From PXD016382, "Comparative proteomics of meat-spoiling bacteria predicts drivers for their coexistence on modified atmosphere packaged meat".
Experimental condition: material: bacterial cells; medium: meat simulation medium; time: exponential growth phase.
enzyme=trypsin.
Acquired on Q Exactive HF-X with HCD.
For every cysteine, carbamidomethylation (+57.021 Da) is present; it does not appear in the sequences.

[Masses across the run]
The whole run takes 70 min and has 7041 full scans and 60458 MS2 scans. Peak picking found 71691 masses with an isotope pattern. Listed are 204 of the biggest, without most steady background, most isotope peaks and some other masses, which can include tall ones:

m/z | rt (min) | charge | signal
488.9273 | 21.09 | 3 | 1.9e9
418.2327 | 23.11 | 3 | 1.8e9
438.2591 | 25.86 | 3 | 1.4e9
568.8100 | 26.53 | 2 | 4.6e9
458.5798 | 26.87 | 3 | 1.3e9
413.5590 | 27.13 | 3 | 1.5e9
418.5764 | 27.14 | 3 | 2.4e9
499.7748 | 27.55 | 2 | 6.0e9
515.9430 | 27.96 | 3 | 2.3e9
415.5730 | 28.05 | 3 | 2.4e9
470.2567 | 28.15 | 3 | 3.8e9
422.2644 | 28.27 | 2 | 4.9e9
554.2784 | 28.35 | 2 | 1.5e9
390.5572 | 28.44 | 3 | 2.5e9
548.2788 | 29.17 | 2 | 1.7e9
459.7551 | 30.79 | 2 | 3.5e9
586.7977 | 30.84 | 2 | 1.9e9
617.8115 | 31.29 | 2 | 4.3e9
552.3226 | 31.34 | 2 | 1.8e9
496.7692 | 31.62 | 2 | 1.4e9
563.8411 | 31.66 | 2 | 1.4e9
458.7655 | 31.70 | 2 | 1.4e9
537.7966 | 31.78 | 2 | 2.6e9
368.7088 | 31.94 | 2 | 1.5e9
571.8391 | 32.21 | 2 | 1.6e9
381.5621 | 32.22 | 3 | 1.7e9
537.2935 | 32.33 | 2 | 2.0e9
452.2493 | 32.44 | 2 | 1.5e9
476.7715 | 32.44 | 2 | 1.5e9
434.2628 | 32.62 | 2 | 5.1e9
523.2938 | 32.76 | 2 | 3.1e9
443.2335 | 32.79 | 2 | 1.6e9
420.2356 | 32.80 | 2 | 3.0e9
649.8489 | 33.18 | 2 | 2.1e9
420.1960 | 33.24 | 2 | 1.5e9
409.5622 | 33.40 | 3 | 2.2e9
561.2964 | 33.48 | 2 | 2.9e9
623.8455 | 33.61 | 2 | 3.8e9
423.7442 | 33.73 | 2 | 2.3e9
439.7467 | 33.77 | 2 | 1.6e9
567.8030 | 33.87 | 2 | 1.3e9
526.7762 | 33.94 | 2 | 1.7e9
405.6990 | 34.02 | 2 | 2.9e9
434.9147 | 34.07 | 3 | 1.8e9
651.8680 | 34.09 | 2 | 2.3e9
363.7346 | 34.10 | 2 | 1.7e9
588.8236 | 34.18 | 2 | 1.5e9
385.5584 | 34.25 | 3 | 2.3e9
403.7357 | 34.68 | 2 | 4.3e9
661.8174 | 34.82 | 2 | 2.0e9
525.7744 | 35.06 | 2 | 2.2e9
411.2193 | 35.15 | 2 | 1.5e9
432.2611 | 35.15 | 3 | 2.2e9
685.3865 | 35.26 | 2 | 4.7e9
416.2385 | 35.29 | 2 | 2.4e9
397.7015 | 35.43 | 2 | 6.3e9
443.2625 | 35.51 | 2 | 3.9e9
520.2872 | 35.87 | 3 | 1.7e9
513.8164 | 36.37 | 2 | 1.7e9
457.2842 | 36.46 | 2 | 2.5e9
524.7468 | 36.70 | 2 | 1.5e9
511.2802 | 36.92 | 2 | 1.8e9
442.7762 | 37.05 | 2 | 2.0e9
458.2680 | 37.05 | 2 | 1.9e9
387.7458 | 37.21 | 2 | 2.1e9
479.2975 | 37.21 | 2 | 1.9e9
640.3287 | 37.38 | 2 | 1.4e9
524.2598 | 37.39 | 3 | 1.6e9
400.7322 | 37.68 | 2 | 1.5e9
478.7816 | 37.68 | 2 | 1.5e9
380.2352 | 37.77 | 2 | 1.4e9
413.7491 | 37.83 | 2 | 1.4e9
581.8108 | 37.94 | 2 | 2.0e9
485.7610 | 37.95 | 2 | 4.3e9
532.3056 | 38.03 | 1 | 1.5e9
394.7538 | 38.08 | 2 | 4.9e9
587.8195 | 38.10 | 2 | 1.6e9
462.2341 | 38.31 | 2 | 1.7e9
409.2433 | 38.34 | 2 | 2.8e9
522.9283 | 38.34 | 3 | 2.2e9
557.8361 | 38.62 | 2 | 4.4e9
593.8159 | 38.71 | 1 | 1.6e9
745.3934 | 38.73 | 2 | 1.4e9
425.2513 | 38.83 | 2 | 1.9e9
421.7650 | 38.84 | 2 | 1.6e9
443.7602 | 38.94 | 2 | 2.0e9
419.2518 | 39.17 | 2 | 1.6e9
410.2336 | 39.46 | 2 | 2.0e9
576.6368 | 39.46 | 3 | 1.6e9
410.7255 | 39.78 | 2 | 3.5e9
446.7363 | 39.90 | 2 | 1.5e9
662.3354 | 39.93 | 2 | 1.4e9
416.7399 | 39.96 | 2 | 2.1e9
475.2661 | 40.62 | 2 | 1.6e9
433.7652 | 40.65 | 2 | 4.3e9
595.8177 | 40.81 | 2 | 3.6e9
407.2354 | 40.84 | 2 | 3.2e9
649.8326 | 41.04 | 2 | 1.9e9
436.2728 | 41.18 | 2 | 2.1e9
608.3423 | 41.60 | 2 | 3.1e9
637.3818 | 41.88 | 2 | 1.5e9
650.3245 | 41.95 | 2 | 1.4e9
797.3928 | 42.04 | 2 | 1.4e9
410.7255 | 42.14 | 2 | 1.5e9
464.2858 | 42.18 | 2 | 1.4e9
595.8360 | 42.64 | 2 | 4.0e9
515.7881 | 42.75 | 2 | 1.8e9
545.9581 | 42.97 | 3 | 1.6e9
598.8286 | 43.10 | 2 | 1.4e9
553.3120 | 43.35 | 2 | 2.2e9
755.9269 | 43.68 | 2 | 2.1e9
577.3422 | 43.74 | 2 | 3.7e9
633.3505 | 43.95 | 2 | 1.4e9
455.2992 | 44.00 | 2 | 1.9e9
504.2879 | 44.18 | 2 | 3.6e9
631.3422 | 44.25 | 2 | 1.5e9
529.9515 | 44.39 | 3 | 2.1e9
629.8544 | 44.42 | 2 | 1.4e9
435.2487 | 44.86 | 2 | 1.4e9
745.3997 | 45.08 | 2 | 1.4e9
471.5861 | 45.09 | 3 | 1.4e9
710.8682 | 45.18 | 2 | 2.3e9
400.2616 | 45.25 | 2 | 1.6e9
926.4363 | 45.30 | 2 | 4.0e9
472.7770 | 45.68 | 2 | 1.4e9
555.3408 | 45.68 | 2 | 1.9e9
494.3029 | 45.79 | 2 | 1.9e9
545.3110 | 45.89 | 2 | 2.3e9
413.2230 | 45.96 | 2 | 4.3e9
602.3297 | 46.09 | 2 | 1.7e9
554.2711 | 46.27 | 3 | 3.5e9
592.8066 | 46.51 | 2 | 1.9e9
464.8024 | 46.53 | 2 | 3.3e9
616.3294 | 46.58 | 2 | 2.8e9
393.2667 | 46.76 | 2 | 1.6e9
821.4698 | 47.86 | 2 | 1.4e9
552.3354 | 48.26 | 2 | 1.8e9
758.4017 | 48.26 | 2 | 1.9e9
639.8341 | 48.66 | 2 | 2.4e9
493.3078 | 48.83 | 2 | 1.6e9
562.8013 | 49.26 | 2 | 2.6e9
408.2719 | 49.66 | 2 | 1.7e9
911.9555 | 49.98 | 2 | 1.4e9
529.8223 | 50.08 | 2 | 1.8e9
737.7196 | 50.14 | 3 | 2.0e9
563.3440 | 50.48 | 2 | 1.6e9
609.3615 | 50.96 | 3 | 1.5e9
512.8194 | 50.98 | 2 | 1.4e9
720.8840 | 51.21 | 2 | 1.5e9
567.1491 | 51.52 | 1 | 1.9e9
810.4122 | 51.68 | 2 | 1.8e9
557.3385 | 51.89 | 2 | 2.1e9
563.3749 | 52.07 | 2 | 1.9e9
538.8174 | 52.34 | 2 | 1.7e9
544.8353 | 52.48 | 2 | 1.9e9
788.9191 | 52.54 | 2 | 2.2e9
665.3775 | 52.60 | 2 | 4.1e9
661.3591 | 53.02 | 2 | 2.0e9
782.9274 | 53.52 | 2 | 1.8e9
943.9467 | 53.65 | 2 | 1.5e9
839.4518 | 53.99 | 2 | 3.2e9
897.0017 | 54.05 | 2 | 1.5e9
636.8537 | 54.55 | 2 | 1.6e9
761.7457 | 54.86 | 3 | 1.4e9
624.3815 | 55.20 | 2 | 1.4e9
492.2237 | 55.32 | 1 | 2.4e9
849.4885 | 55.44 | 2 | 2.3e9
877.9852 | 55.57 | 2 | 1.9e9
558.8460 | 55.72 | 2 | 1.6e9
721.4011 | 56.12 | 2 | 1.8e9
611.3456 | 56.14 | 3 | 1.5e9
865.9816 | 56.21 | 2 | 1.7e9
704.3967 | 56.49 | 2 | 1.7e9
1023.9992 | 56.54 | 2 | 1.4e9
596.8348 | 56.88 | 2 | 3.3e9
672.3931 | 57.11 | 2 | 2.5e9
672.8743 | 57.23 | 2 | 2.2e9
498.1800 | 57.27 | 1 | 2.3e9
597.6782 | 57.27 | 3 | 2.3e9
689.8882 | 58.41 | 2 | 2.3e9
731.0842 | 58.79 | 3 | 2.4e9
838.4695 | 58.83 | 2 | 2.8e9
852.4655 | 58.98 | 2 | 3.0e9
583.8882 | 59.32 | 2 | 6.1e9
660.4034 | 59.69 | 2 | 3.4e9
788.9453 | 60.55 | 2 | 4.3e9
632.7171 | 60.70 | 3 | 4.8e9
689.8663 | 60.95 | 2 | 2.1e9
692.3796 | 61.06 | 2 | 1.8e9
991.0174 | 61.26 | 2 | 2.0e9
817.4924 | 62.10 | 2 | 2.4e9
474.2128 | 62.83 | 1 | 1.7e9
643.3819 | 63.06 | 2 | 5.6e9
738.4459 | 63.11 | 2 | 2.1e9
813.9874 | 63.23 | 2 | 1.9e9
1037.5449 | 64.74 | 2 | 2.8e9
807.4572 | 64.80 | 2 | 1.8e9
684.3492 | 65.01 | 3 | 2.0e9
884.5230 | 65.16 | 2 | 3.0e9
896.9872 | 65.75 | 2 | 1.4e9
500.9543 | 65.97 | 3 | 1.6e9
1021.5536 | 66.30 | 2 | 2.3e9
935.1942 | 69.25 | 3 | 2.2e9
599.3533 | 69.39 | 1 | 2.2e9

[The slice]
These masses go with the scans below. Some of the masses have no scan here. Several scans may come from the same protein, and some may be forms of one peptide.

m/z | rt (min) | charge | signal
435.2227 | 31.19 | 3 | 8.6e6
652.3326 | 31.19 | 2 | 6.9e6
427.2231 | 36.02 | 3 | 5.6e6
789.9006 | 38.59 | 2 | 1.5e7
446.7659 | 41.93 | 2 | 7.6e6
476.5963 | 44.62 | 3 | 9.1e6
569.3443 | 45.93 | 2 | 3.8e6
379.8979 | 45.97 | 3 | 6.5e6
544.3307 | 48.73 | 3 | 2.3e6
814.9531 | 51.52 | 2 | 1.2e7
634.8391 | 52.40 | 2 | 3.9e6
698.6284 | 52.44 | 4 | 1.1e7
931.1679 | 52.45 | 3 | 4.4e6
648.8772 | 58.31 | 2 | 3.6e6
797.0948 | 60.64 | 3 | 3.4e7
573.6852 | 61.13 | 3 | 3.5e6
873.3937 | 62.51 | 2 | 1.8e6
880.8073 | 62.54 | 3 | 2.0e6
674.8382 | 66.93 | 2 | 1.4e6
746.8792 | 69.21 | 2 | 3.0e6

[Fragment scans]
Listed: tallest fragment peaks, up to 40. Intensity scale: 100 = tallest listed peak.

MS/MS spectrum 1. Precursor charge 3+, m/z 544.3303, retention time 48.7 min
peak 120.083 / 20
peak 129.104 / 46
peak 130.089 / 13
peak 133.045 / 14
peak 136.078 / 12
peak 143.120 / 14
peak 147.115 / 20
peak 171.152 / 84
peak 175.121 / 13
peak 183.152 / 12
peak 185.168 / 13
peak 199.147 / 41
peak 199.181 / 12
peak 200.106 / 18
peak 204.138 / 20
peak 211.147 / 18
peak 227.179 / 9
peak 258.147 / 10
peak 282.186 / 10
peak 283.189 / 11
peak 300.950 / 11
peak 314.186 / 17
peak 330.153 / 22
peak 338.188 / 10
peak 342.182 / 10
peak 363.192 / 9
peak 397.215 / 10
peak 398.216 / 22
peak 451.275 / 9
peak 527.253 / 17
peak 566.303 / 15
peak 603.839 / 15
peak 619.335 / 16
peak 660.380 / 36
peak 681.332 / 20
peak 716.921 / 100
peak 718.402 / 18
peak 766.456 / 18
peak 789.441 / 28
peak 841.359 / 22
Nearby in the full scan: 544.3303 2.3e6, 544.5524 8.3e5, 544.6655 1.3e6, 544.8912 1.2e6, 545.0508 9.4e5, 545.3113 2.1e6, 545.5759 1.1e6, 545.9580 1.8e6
Ion assignments: {"y_1 +K": 147.12, "y_3 +SE": 363.19, "y_10²⁺": 603.84, "y_11²⁺ +L": 660.38, "y_12²⁺ +I": 716.92, "y_13²⁺ +V": 766.46, "b_2 +VV": 199.15, "y_1-H2O": 129.10, "y_1-NH3": 130.09, "y_2-H2O": 258.15, "a_2": 171.15, "int IL-CO": 199.18, "int IL": 227.18, "immonium F": 120.08}
Peptide: VVILQRPTFLTSEK (prob. 90%)

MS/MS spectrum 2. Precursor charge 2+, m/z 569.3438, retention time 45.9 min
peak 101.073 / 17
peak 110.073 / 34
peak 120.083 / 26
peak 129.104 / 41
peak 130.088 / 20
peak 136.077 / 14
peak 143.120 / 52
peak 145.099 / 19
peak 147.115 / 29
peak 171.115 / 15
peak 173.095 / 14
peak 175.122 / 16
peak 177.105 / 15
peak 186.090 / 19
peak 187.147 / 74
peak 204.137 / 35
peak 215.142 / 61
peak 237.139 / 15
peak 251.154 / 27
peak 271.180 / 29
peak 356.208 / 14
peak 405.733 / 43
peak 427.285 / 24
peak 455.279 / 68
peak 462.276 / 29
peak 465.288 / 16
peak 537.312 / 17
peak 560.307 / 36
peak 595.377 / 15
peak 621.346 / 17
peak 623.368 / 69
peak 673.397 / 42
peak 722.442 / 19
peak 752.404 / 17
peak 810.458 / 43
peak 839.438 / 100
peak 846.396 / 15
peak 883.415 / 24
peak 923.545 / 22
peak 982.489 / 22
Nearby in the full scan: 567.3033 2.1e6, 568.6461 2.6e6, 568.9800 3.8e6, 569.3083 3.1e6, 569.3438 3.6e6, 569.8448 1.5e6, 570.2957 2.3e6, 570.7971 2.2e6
Ion assignments: {"y_1 +K": 147.12, "y_2 +G": 204.14, "y_5 +LNE": 560.31, "y_6 +L": 673.40, "y_7 +H": 810.46, "y_7²⁺": 405.73, "y_8 +L": 923.55, "y_8²⁺": 462.28, "b_2 +TL": 215.14, "b_4 +LH": 465.29, "y_1-H2O": 129.10, "y_1-NH3": 130.09, "a_2": 187.15, "immonium H": 110.07}
Peptide: TLLHLLNEGK (prob. 99%)

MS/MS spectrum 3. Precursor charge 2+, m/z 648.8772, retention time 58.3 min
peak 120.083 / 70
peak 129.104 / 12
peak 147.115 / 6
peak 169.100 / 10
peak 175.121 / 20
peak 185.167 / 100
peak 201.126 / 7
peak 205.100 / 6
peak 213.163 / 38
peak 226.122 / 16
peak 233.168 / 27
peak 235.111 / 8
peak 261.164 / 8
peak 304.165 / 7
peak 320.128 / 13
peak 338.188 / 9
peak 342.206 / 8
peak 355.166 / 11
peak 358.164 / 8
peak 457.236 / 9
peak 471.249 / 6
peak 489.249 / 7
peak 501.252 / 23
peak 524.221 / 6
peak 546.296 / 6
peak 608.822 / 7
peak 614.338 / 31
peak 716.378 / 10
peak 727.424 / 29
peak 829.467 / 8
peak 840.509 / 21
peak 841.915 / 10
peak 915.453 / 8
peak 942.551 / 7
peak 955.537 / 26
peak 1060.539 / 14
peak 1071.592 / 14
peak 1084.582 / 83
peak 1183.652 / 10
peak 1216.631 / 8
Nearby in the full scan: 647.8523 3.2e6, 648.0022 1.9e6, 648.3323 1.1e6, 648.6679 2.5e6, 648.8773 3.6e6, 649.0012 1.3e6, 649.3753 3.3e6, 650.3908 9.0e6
Ion assignments: {"y_1 +R": 175.12, "y_2 +Y": 338.19, "y_3 +Y": 501.25, "y_4 +L": 614.34, "y_5 +L": 727.42, "y_6 +L": 840.51, "y_7 +D": 955.54, "y_8 +E": 1084.58, "y_9 +V": 1183.65, "b_2 +LV": 213.16, "b_3 +E": 342.21, "b_4 +D": 457.24, "a_2": 185.17, "int EDL": 358.16, "int EDLL": 471.25}
Peptide: LVEDLLLYYR (prob. 90%)

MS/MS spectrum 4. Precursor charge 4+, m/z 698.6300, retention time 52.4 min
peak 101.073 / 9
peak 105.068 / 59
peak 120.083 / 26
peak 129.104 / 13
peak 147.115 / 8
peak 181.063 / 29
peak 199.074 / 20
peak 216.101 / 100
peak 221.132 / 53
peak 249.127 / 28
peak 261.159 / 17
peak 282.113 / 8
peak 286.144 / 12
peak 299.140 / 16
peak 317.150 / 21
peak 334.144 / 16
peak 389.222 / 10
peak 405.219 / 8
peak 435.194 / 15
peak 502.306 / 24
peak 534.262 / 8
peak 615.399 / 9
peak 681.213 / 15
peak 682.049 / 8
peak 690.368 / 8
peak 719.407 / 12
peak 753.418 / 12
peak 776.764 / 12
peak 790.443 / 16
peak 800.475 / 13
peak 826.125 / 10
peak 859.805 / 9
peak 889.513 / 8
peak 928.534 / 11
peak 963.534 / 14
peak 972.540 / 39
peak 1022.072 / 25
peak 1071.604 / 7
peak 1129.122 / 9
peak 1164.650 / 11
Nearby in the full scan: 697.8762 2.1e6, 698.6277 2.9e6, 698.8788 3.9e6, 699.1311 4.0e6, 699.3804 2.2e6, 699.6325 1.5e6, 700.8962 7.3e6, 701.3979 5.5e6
Ion assignments: {"y_1 +K": 147.12, "y_2 +N": 261.16, "y_3 +Q": 389.22, "y_4 +L": 502.31, "y_7 +NAI": 800.48, "y_8 +Q": 928.53, "y_17²⁺": 972.54, "y_18²⁺ +V": 1022.07, "y_19²⁺ +V": 1071.60, "y_20²⁺ +D": 1129.12, "y_21²⁺ +A": 1164.65, "y_21³⁺": 776.76, "b_2 +SQ": 216.10, "b_3 +T": 317.15, "y_1-H2O": 129.10, "y_17-H2O²⁺": 963.53, "b_2-NH3": 199.07, "b_3-H2O": 299.14, "int TF-CO": 221.13, "int TF": 249.13, "int ADV": 286.14, "int FAD": 334.14, "int TFAD": 435.19, "immonium Q": 101.07, "immonium F": 120.08}
Peptide: SQTFADVVGQQHITHTLQNAILQNK (prob. 99%)

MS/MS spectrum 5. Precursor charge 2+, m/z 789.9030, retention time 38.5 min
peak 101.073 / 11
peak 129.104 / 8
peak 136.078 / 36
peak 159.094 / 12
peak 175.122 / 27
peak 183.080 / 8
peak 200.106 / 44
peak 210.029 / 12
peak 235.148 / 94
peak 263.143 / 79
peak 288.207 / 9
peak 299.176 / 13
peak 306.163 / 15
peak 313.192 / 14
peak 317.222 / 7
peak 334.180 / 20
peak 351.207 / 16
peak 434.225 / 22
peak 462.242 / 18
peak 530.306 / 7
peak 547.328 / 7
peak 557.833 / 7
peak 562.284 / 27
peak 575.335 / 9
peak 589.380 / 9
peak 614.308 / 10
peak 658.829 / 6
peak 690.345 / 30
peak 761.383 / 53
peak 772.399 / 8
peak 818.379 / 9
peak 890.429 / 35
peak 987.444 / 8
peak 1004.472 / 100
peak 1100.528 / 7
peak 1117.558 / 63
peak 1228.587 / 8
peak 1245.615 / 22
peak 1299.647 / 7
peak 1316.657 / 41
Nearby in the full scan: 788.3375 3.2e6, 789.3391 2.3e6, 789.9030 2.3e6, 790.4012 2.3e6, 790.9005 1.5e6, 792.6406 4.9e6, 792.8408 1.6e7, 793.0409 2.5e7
Ion assignments: {"y_1 +R": 175.12, "y_2 +M": 306.16, "y_3 +Q": 434.23, "y_4 +Q": 562.28, "y_5 +Q": 690.35, "y_6 +A": 761.38, "y_7 +E": 890.43, "y_8 +N": 1004.47, "y_9 +L": 1117.56, "y_10 +Q": 1245.62, "y_11 +A": 1316.66, "y_11²⁺": 658.83, "b_2 +YV": 263.14, "b_3 +A": 334.18, "b_4 +Q": 462.24, "y_8-NH3": 987.44, "y_9-NH3": 1100.53, "y_10-NH3": 1228.59, "y_10-H2O²⁺": 614.31, "a_2": 235.15, "int AQ": 200.11, "int VAQ": 299.18, "int AQL": 313.19, "immonium Q": 101.07, "immonium Y": 136.08}
Peptide: YVAQLNEAQQQMR (prob. 99%)

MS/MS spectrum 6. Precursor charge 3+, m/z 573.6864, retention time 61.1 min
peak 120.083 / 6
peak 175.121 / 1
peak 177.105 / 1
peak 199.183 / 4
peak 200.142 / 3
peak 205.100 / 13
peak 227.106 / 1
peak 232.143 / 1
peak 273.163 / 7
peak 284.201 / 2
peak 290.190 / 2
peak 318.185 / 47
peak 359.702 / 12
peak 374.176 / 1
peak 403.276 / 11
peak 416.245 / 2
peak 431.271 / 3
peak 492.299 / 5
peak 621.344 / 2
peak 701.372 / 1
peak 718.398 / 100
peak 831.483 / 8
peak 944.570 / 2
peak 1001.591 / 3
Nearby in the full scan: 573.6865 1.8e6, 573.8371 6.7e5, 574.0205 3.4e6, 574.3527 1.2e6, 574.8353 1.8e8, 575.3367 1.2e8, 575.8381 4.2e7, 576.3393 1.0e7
Ion assignments: {"a_2": 200.14}
Peptide: NIELIHLQTALAALAK (prob. 60%); anything else (prob. 40%)

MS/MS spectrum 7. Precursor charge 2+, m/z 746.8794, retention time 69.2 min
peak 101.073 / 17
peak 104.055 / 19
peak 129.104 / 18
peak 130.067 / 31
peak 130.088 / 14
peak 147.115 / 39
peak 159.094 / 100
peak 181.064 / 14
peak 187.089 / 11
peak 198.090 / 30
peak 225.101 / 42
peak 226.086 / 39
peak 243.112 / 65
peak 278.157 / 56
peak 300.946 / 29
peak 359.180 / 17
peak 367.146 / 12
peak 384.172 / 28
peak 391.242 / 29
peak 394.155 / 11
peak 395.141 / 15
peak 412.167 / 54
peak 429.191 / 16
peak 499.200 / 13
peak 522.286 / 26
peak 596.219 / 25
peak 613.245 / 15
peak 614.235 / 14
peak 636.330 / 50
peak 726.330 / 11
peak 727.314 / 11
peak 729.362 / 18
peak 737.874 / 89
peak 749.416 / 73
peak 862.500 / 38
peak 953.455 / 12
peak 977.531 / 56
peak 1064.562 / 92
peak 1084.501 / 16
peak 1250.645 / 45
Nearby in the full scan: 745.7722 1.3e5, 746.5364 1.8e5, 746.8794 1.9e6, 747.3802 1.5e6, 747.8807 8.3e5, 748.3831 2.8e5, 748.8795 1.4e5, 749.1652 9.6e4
Ion assignments: {"y_1 +K": 147.12, "y_2 +M": 278.16, "y_3 +L": 391.24, "y_4 +M": 522.29, "y_5 +N": 636.33, "y_6 +L": 749.42, "y_7 +I": 862.50, "y_8 +D": 977.53, "y_9 +S": 1064.56, "y_10 +W": 1250.65, "b_2 +QN": 243.11, "b_3 +W": 429.19, "y_1-H2O": 129.10, "y_1-NH3": 130.09, "b_2-H2O": 225.10, "b_2-NH3": 226.09, "b_3-NH3": 412.17, "b_4-NH3": 499.20, "b_5-H2O": 613.25, "b_5-NH3": 614.24, "b_6-H2O": 726.33, "b_6-NH3": 727.31, "b_8-H2O": 953.46, "b_9-H2O": 1084.50, "a_1": 101.07, "prec-H2O²⁺": 737.87, "int LNM": 359.18, "immonium M": 104.06, "immonium W": 159.09}
Peptide: QNWSDILNMLMK (prob. 99%)

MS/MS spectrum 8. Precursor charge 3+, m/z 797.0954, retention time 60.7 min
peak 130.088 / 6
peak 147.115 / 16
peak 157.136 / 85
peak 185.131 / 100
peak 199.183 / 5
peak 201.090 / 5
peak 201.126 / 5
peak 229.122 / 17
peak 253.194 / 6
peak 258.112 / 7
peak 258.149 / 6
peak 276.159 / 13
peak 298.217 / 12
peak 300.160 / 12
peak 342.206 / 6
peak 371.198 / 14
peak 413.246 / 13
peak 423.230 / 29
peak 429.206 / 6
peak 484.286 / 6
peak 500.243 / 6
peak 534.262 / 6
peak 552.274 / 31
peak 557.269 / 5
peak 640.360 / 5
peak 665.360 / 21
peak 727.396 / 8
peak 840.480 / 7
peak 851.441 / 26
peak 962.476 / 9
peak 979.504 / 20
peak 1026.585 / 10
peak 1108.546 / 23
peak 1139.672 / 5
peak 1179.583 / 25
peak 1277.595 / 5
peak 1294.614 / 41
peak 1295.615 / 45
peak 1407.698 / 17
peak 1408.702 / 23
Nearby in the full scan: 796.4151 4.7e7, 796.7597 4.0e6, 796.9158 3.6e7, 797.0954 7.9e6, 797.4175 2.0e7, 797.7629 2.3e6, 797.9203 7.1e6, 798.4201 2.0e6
Ion assignments: none made
Peptide: none found

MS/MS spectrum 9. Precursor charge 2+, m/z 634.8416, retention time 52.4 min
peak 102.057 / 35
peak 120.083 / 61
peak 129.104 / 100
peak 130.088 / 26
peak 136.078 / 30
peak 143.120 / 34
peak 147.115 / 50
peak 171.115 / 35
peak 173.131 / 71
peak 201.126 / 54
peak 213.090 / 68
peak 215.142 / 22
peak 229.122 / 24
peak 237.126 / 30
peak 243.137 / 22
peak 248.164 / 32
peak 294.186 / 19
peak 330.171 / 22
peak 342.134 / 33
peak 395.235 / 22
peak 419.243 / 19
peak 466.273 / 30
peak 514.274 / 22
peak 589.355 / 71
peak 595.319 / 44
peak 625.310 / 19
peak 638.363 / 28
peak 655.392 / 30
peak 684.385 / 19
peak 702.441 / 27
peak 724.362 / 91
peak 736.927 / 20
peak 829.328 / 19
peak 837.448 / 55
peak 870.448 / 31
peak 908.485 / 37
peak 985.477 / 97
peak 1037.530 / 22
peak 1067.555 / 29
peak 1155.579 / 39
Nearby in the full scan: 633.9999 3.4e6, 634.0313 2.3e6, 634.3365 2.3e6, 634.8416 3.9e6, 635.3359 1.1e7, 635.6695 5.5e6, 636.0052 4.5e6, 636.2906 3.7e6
Ion assignments: none made
Peptide: none found

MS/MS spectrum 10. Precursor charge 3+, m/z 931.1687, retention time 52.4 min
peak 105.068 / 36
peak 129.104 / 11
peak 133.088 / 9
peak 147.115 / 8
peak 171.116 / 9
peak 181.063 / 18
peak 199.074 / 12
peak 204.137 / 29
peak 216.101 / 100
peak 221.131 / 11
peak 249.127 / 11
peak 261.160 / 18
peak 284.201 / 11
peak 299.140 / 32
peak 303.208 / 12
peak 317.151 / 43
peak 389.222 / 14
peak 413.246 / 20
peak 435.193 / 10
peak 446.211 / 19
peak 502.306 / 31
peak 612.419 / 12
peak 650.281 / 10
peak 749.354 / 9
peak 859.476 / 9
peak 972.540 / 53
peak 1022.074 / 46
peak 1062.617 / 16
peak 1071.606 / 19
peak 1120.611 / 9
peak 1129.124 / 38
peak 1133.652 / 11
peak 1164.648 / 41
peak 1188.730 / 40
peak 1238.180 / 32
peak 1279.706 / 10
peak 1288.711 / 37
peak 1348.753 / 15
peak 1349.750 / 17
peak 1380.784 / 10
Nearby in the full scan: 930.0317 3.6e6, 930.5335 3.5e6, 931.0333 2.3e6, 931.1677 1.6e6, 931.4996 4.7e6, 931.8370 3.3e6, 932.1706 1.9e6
Same neutral mass as scan 4, in a different charge state and at about the same time. The peaks in common include scan 4's y_2, y_3, y_4, y_17²⁺, y_18²⁺, y_19²⁺, y_20²⁺ and y_21²⁺.
Ion assignments: {"y_1 +K": 147.12, "y_2 +N": 261.16, "y_3 +Q": 389.22, "y_4 +L": 502.31, "y_12": 1380.78, "y_17²⁺": 972.54, "y_18²⁺ +V": 1022.07, "y_19²⁺ +V": 1071.61, "y_20²⁺ +D": 1129.12, "y_21²⁺ +A": 1164.65, "y_22²⁺ +F": 1238.18, "y_23²⁺ +T": 1288.71, "y_23³⁺": 859.48, "b_2 +SQ": 216.10, "b_3 +T": 317.15, "b_7": 749.35, "y_1-H2O": 129.10, "y_20-NH3²⁺": 1120.61, "b_2-NH3": 199.07, "b_3-H2O": 299.14, "b_4-H2O": 446.21, "int TF-CO": 221.13, "int TF": 249.13, "int TFAD": 435.19}
Peptide: SQTFADVVGQQHITHTLQNAILQNK (prob. 99%)
Probably mixed in: VAIEVNTATANYPVLVGK, 2+, precursor 930.03. Ions: b_2 171.12, y_2 204.14, b_3 284.20, y_3 303.21, b_4 413.25, y_6 612.42

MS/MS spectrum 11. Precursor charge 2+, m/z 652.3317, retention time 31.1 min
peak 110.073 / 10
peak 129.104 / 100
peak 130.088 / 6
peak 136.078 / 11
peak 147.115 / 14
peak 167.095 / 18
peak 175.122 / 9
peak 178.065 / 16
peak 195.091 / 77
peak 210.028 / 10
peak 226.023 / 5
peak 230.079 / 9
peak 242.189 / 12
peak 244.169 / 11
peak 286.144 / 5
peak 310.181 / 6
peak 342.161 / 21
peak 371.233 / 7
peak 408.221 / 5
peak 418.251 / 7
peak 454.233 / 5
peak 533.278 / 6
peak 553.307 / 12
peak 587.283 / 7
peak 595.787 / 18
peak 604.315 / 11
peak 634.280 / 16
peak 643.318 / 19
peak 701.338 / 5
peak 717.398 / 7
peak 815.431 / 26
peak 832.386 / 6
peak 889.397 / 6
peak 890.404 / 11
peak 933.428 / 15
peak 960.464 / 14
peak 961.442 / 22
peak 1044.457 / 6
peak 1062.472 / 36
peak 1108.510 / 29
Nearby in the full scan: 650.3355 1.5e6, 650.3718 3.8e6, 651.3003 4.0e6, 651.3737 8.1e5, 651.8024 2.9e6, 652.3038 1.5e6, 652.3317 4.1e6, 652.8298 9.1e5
Ion assignments: {"y_1 +K": 147.12, "y_2 +Y": 310.18, "y_4 +NY": 587.28, "y_5 +N": 701.34, "y_6 +M": 832.39, "y_7 +T": 933.43, "y_8 +E": 1062.47, "y_9²⁺ +K": 595.79, "b_2 +LK": 242.19, "b_3 +E": 371.23, "y_1-H2O": 129.10, "y_1-NH3": 130.09, "y_8-H2O": 1044.46, "prec-H2O²⁺": 643.32, "immonium Y": 136.08}
Peptide: LKETMNNYYK (prob. 99%)

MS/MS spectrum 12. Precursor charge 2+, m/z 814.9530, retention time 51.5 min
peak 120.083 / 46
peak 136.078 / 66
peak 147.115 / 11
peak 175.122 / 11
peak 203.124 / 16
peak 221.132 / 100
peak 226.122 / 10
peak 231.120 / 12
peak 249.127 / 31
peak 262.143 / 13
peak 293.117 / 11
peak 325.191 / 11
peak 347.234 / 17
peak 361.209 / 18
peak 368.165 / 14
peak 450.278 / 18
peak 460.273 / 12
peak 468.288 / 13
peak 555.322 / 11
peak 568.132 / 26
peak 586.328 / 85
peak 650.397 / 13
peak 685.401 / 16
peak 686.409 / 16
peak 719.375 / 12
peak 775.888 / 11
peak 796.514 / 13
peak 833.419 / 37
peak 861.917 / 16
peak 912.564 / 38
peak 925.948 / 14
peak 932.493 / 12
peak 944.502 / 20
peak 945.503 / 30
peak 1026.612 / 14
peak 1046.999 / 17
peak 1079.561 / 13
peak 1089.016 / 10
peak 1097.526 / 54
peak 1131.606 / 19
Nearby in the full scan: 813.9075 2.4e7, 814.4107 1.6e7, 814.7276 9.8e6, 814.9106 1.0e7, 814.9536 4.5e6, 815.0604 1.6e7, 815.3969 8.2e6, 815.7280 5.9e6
Ion assignments: {"y_1 +K": 147.12, "y_9": 912.56, "y_10 +N": 1026.61, "b_2 +VM": 231.12, "a_2": 203.12}
Peptide: VMEELNPNATIIGVK via the M+1 peak (prob. 55%); anything else (prob. 45%)

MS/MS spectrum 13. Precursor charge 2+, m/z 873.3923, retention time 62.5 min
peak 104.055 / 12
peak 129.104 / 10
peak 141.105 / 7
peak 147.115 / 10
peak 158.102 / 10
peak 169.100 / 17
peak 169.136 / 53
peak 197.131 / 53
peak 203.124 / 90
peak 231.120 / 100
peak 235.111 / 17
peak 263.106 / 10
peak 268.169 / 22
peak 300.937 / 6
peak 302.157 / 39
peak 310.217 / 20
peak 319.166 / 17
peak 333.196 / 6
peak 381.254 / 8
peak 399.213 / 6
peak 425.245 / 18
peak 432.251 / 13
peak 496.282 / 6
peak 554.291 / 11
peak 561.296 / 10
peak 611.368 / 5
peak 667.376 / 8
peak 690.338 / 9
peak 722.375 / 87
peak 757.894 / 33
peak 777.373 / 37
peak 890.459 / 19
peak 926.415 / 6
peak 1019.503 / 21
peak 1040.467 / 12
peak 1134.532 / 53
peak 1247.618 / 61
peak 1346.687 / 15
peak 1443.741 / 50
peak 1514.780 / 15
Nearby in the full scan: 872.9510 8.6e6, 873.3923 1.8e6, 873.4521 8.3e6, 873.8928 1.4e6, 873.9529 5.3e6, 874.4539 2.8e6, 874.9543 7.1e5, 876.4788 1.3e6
Ion assignments: {"y_1 +K": 147.12, "y_2 +W": 333.20, "y_7": 926.42, "y_8 +N": 1040.47, "b_2 +DF": 263.11, "y_1-H2O": 129.10, "a_2": 235.11, "immonium M": 104.06}
Peptide: DFESNINGFMEEWK (prob. 90%)
Probably mixed in: MVAPVLDEISEELGDK, 2+, precursor 872.95. Ions: b_2 231.12, b_3 302.16, y_3 319.17, b_4 399.21, y_4 432.25, y_5 561.30, b_6 611.37, y_6 690.34, y_7 777.37, y_8 890.46, y_9 1019.50, y_10 1134.53, y_11 1247.62, y_12 1346.69, y_13 1443.74, y_14 1514.78

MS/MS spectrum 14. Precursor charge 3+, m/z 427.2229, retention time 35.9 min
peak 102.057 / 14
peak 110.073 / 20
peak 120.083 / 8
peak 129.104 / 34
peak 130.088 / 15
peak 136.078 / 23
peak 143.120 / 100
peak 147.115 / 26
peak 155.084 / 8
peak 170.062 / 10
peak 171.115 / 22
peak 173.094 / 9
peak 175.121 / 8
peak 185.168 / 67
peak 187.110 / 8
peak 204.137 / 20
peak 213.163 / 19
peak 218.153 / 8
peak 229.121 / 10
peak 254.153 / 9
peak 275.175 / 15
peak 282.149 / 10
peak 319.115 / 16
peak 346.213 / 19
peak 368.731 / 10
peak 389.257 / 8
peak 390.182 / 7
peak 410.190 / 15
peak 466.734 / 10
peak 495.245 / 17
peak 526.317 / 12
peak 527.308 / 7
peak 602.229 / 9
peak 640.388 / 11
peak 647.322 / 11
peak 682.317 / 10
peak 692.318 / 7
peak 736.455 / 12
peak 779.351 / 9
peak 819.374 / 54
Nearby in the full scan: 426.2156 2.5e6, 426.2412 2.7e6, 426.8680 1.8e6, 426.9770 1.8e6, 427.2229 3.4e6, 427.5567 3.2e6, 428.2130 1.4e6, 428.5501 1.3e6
Ion assignments: none made
Peptide: not identified

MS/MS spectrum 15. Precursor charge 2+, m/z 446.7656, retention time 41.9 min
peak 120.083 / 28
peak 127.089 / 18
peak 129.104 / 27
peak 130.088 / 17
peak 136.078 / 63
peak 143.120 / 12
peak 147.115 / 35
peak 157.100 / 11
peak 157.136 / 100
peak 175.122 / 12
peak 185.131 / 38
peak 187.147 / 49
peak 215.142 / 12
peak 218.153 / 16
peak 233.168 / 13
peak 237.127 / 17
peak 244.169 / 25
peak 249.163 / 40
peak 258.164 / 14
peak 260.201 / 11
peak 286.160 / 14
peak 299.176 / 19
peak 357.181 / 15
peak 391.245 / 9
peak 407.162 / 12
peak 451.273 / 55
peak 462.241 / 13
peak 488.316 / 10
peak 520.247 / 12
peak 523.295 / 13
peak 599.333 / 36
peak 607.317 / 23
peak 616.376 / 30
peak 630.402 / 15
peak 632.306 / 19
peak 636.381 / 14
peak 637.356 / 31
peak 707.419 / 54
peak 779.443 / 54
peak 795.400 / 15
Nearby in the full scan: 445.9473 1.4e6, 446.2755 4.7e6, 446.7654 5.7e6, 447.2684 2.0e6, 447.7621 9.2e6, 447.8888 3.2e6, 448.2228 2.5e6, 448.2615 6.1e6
Ion assignments: {"y_1 +K": 147.12, "y_2 +I": 260.20, "y_4 +DL": 488.32, "y_5 +Q": 616.38, "y_6 +Y": 779.44, "b_4": 520.25, "y_1-H2O": 129.10, "y_1-NH3": 130.09, "a_2": 249.16, "int QDL": 357.18, "int YQD": 407.16, "immonium Y": 136.08}
Peptide: IYQDLIK (prob. 99%)

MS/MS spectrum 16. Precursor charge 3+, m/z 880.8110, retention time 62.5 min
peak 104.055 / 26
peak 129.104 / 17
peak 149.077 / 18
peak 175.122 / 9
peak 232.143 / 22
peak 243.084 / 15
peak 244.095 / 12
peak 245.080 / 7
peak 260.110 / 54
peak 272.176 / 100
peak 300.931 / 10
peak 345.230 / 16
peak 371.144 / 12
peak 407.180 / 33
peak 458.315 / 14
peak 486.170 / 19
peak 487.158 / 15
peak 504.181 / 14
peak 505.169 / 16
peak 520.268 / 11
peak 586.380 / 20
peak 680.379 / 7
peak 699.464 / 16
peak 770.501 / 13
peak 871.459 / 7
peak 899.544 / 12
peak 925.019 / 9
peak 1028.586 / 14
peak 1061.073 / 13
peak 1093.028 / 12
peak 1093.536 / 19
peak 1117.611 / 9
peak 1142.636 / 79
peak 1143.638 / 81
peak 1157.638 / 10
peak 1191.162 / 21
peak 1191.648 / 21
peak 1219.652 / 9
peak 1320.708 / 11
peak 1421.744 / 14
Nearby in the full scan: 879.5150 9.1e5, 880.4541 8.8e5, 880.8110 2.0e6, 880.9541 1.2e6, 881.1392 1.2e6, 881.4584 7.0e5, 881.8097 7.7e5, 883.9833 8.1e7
Ion assignments: {"y_1 +R": 175.12, "y_2 +G": 232.14, "y_3 +I": 345.23, "y_4 +I": 458.32, "y_5 +Q": 586.38, "y_6 +L": 699.46, "y_7 +A": 770.50, "y_8 +E": 899.54, "y_9 +E": 1028.59, "y_10 +E": 1157.64, "y_12 +TY": 1421.74, "y_18²⁺": 1061.07, "y_19²⁺ +I": 1117.61, "y_20²⁺ +F": 1191.16, "b_2 +MQ": 260.11, "b_3 +F": 407.18, "b_4 +I": 520.27, "b_10": 1219.65, "b_11 +T": 1320.71, "b_2-NH3": 243.08, "immonium M": 104.06}
Peptide: MQFILDTEKITYEEEALQIIGR (prob. 90%)

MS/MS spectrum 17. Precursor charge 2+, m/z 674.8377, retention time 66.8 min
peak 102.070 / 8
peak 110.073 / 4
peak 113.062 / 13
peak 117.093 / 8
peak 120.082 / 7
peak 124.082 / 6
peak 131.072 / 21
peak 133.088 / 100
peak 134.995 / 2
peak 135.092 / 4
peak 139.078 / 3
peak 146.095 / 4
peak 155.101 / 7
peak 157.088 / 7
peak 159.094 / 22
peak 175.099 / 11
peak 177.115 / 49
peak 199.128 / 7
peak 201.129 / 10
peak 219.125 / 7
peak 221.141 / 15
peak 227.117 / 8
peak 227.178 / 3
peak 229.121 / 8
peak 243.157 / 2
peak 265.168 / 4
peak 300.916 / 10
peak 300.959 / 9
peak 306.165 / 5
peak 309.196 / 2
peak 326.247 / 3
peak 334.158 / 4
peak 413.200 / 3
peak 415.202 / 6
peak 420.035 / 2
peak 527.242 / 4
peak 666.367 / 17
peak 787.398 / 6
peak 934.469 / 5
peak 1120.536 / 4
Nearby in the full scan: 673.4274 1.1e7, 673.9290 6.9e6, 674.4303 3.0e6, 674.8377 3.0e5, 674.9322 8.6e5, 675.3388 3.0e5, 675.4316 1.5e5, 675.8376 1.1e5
Ion assignments: {"y_2 +HA": 227.12, "y_3 +W": 413.20, "y_4 +N": 527.24, "y_6 +IF": 787.40, "y_7 +F": 934.47, "b_2 +VE": 229.12, "b_3 +W": 415.20, "immonium H": 110.07, "immonium F": 120.08, "immonium W": 159.09}
Peptide: VEWFIFNWHA (prob. 99%)

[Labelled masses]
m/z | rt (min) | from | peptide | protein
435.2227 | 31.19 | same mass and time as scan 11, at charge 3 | LKETMNNYYK | Phospholipase (A0A1D2KBV0)
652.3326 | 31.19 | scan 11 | LKETMNNYYK | Phospholipase (A0A1D2KBV0)
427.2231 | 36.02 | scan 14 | unknown | -
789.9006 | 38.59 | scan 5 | YVAQLNEAQQQMR | dnaX
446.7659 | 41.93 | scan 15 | IYQDLIK | DNA polymerase III subunit delta (A0A1D2KIY1)
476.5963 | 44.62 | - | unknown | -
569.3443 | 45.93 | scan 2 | TLLHLLNEGK | dnaX
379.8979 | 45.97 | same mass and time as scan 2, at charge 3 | TLLHLLNEGK | dnaX
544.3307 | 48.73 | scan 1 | VVILQRPTFLTSEK | DNA polymerase III subunit delta (A0A1D2KIY1)
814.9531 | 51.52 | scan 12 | VMEELNPNATIIGVK via the M+1 peak (uncertain) | Phospholipase (A0A1D2KBV0), if the peptide is right
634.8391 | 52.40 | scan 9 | unknown | -
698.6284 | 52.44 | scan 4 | SQTFADVVGQQHITHTLQNAILQNK | dnaX
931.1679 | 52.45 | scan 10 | SQTFADVVGQQHITHTLQNAILQNK | dnaX
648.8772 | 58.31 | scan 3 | LVEDLLLYYR | dnaX
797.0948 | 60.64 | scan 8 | unknown | -
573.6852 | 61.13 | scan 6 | NIELIHLQTALAALAK (uncertain) | DNA polymerase III subunit delta (A0A1D2KIY1), if the peptide is right
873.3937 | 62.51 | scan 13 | DFESNINGFMEEWK | Phospholipase (A0A1D2KBV0)
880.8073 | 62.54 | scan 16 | MQFILDTEKITYEEEALQIIGR | dnaX
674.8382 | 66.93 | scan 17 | VEWFIFNWHA | DNA polymerase III subunit delta (A0A1D2KIY1)
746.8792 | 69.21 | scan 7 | QNWSDILNMLMK | dnaX

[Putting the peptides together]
- Scans 1, 15 and 17: 3 peptides of DNA polymerase III subunit delta (BTBSAS_110020, A0A1D2KIY1). These scans cover residues 76-89, 233-239 and 325-334 of its 334 residues. Scan 6 may belong here too.
- Scans 2, 3, 4, 5, 7, 10 and 16: 6 peptides of DNA-directed DNA polymerase (dnaX, A0A2X0R161). These scans cover residues 13-37, 189-210, 269-278, 283-292, 331-343 and 459-470 of its 595 residues.
- Scans 11 and 13: 2 peptides of Phospholipase (CNY62_07680, A0A1D2KBV0). These scans cover residues 68-81 and 155-164 of its 189 residues. Scan 12 may belong here too.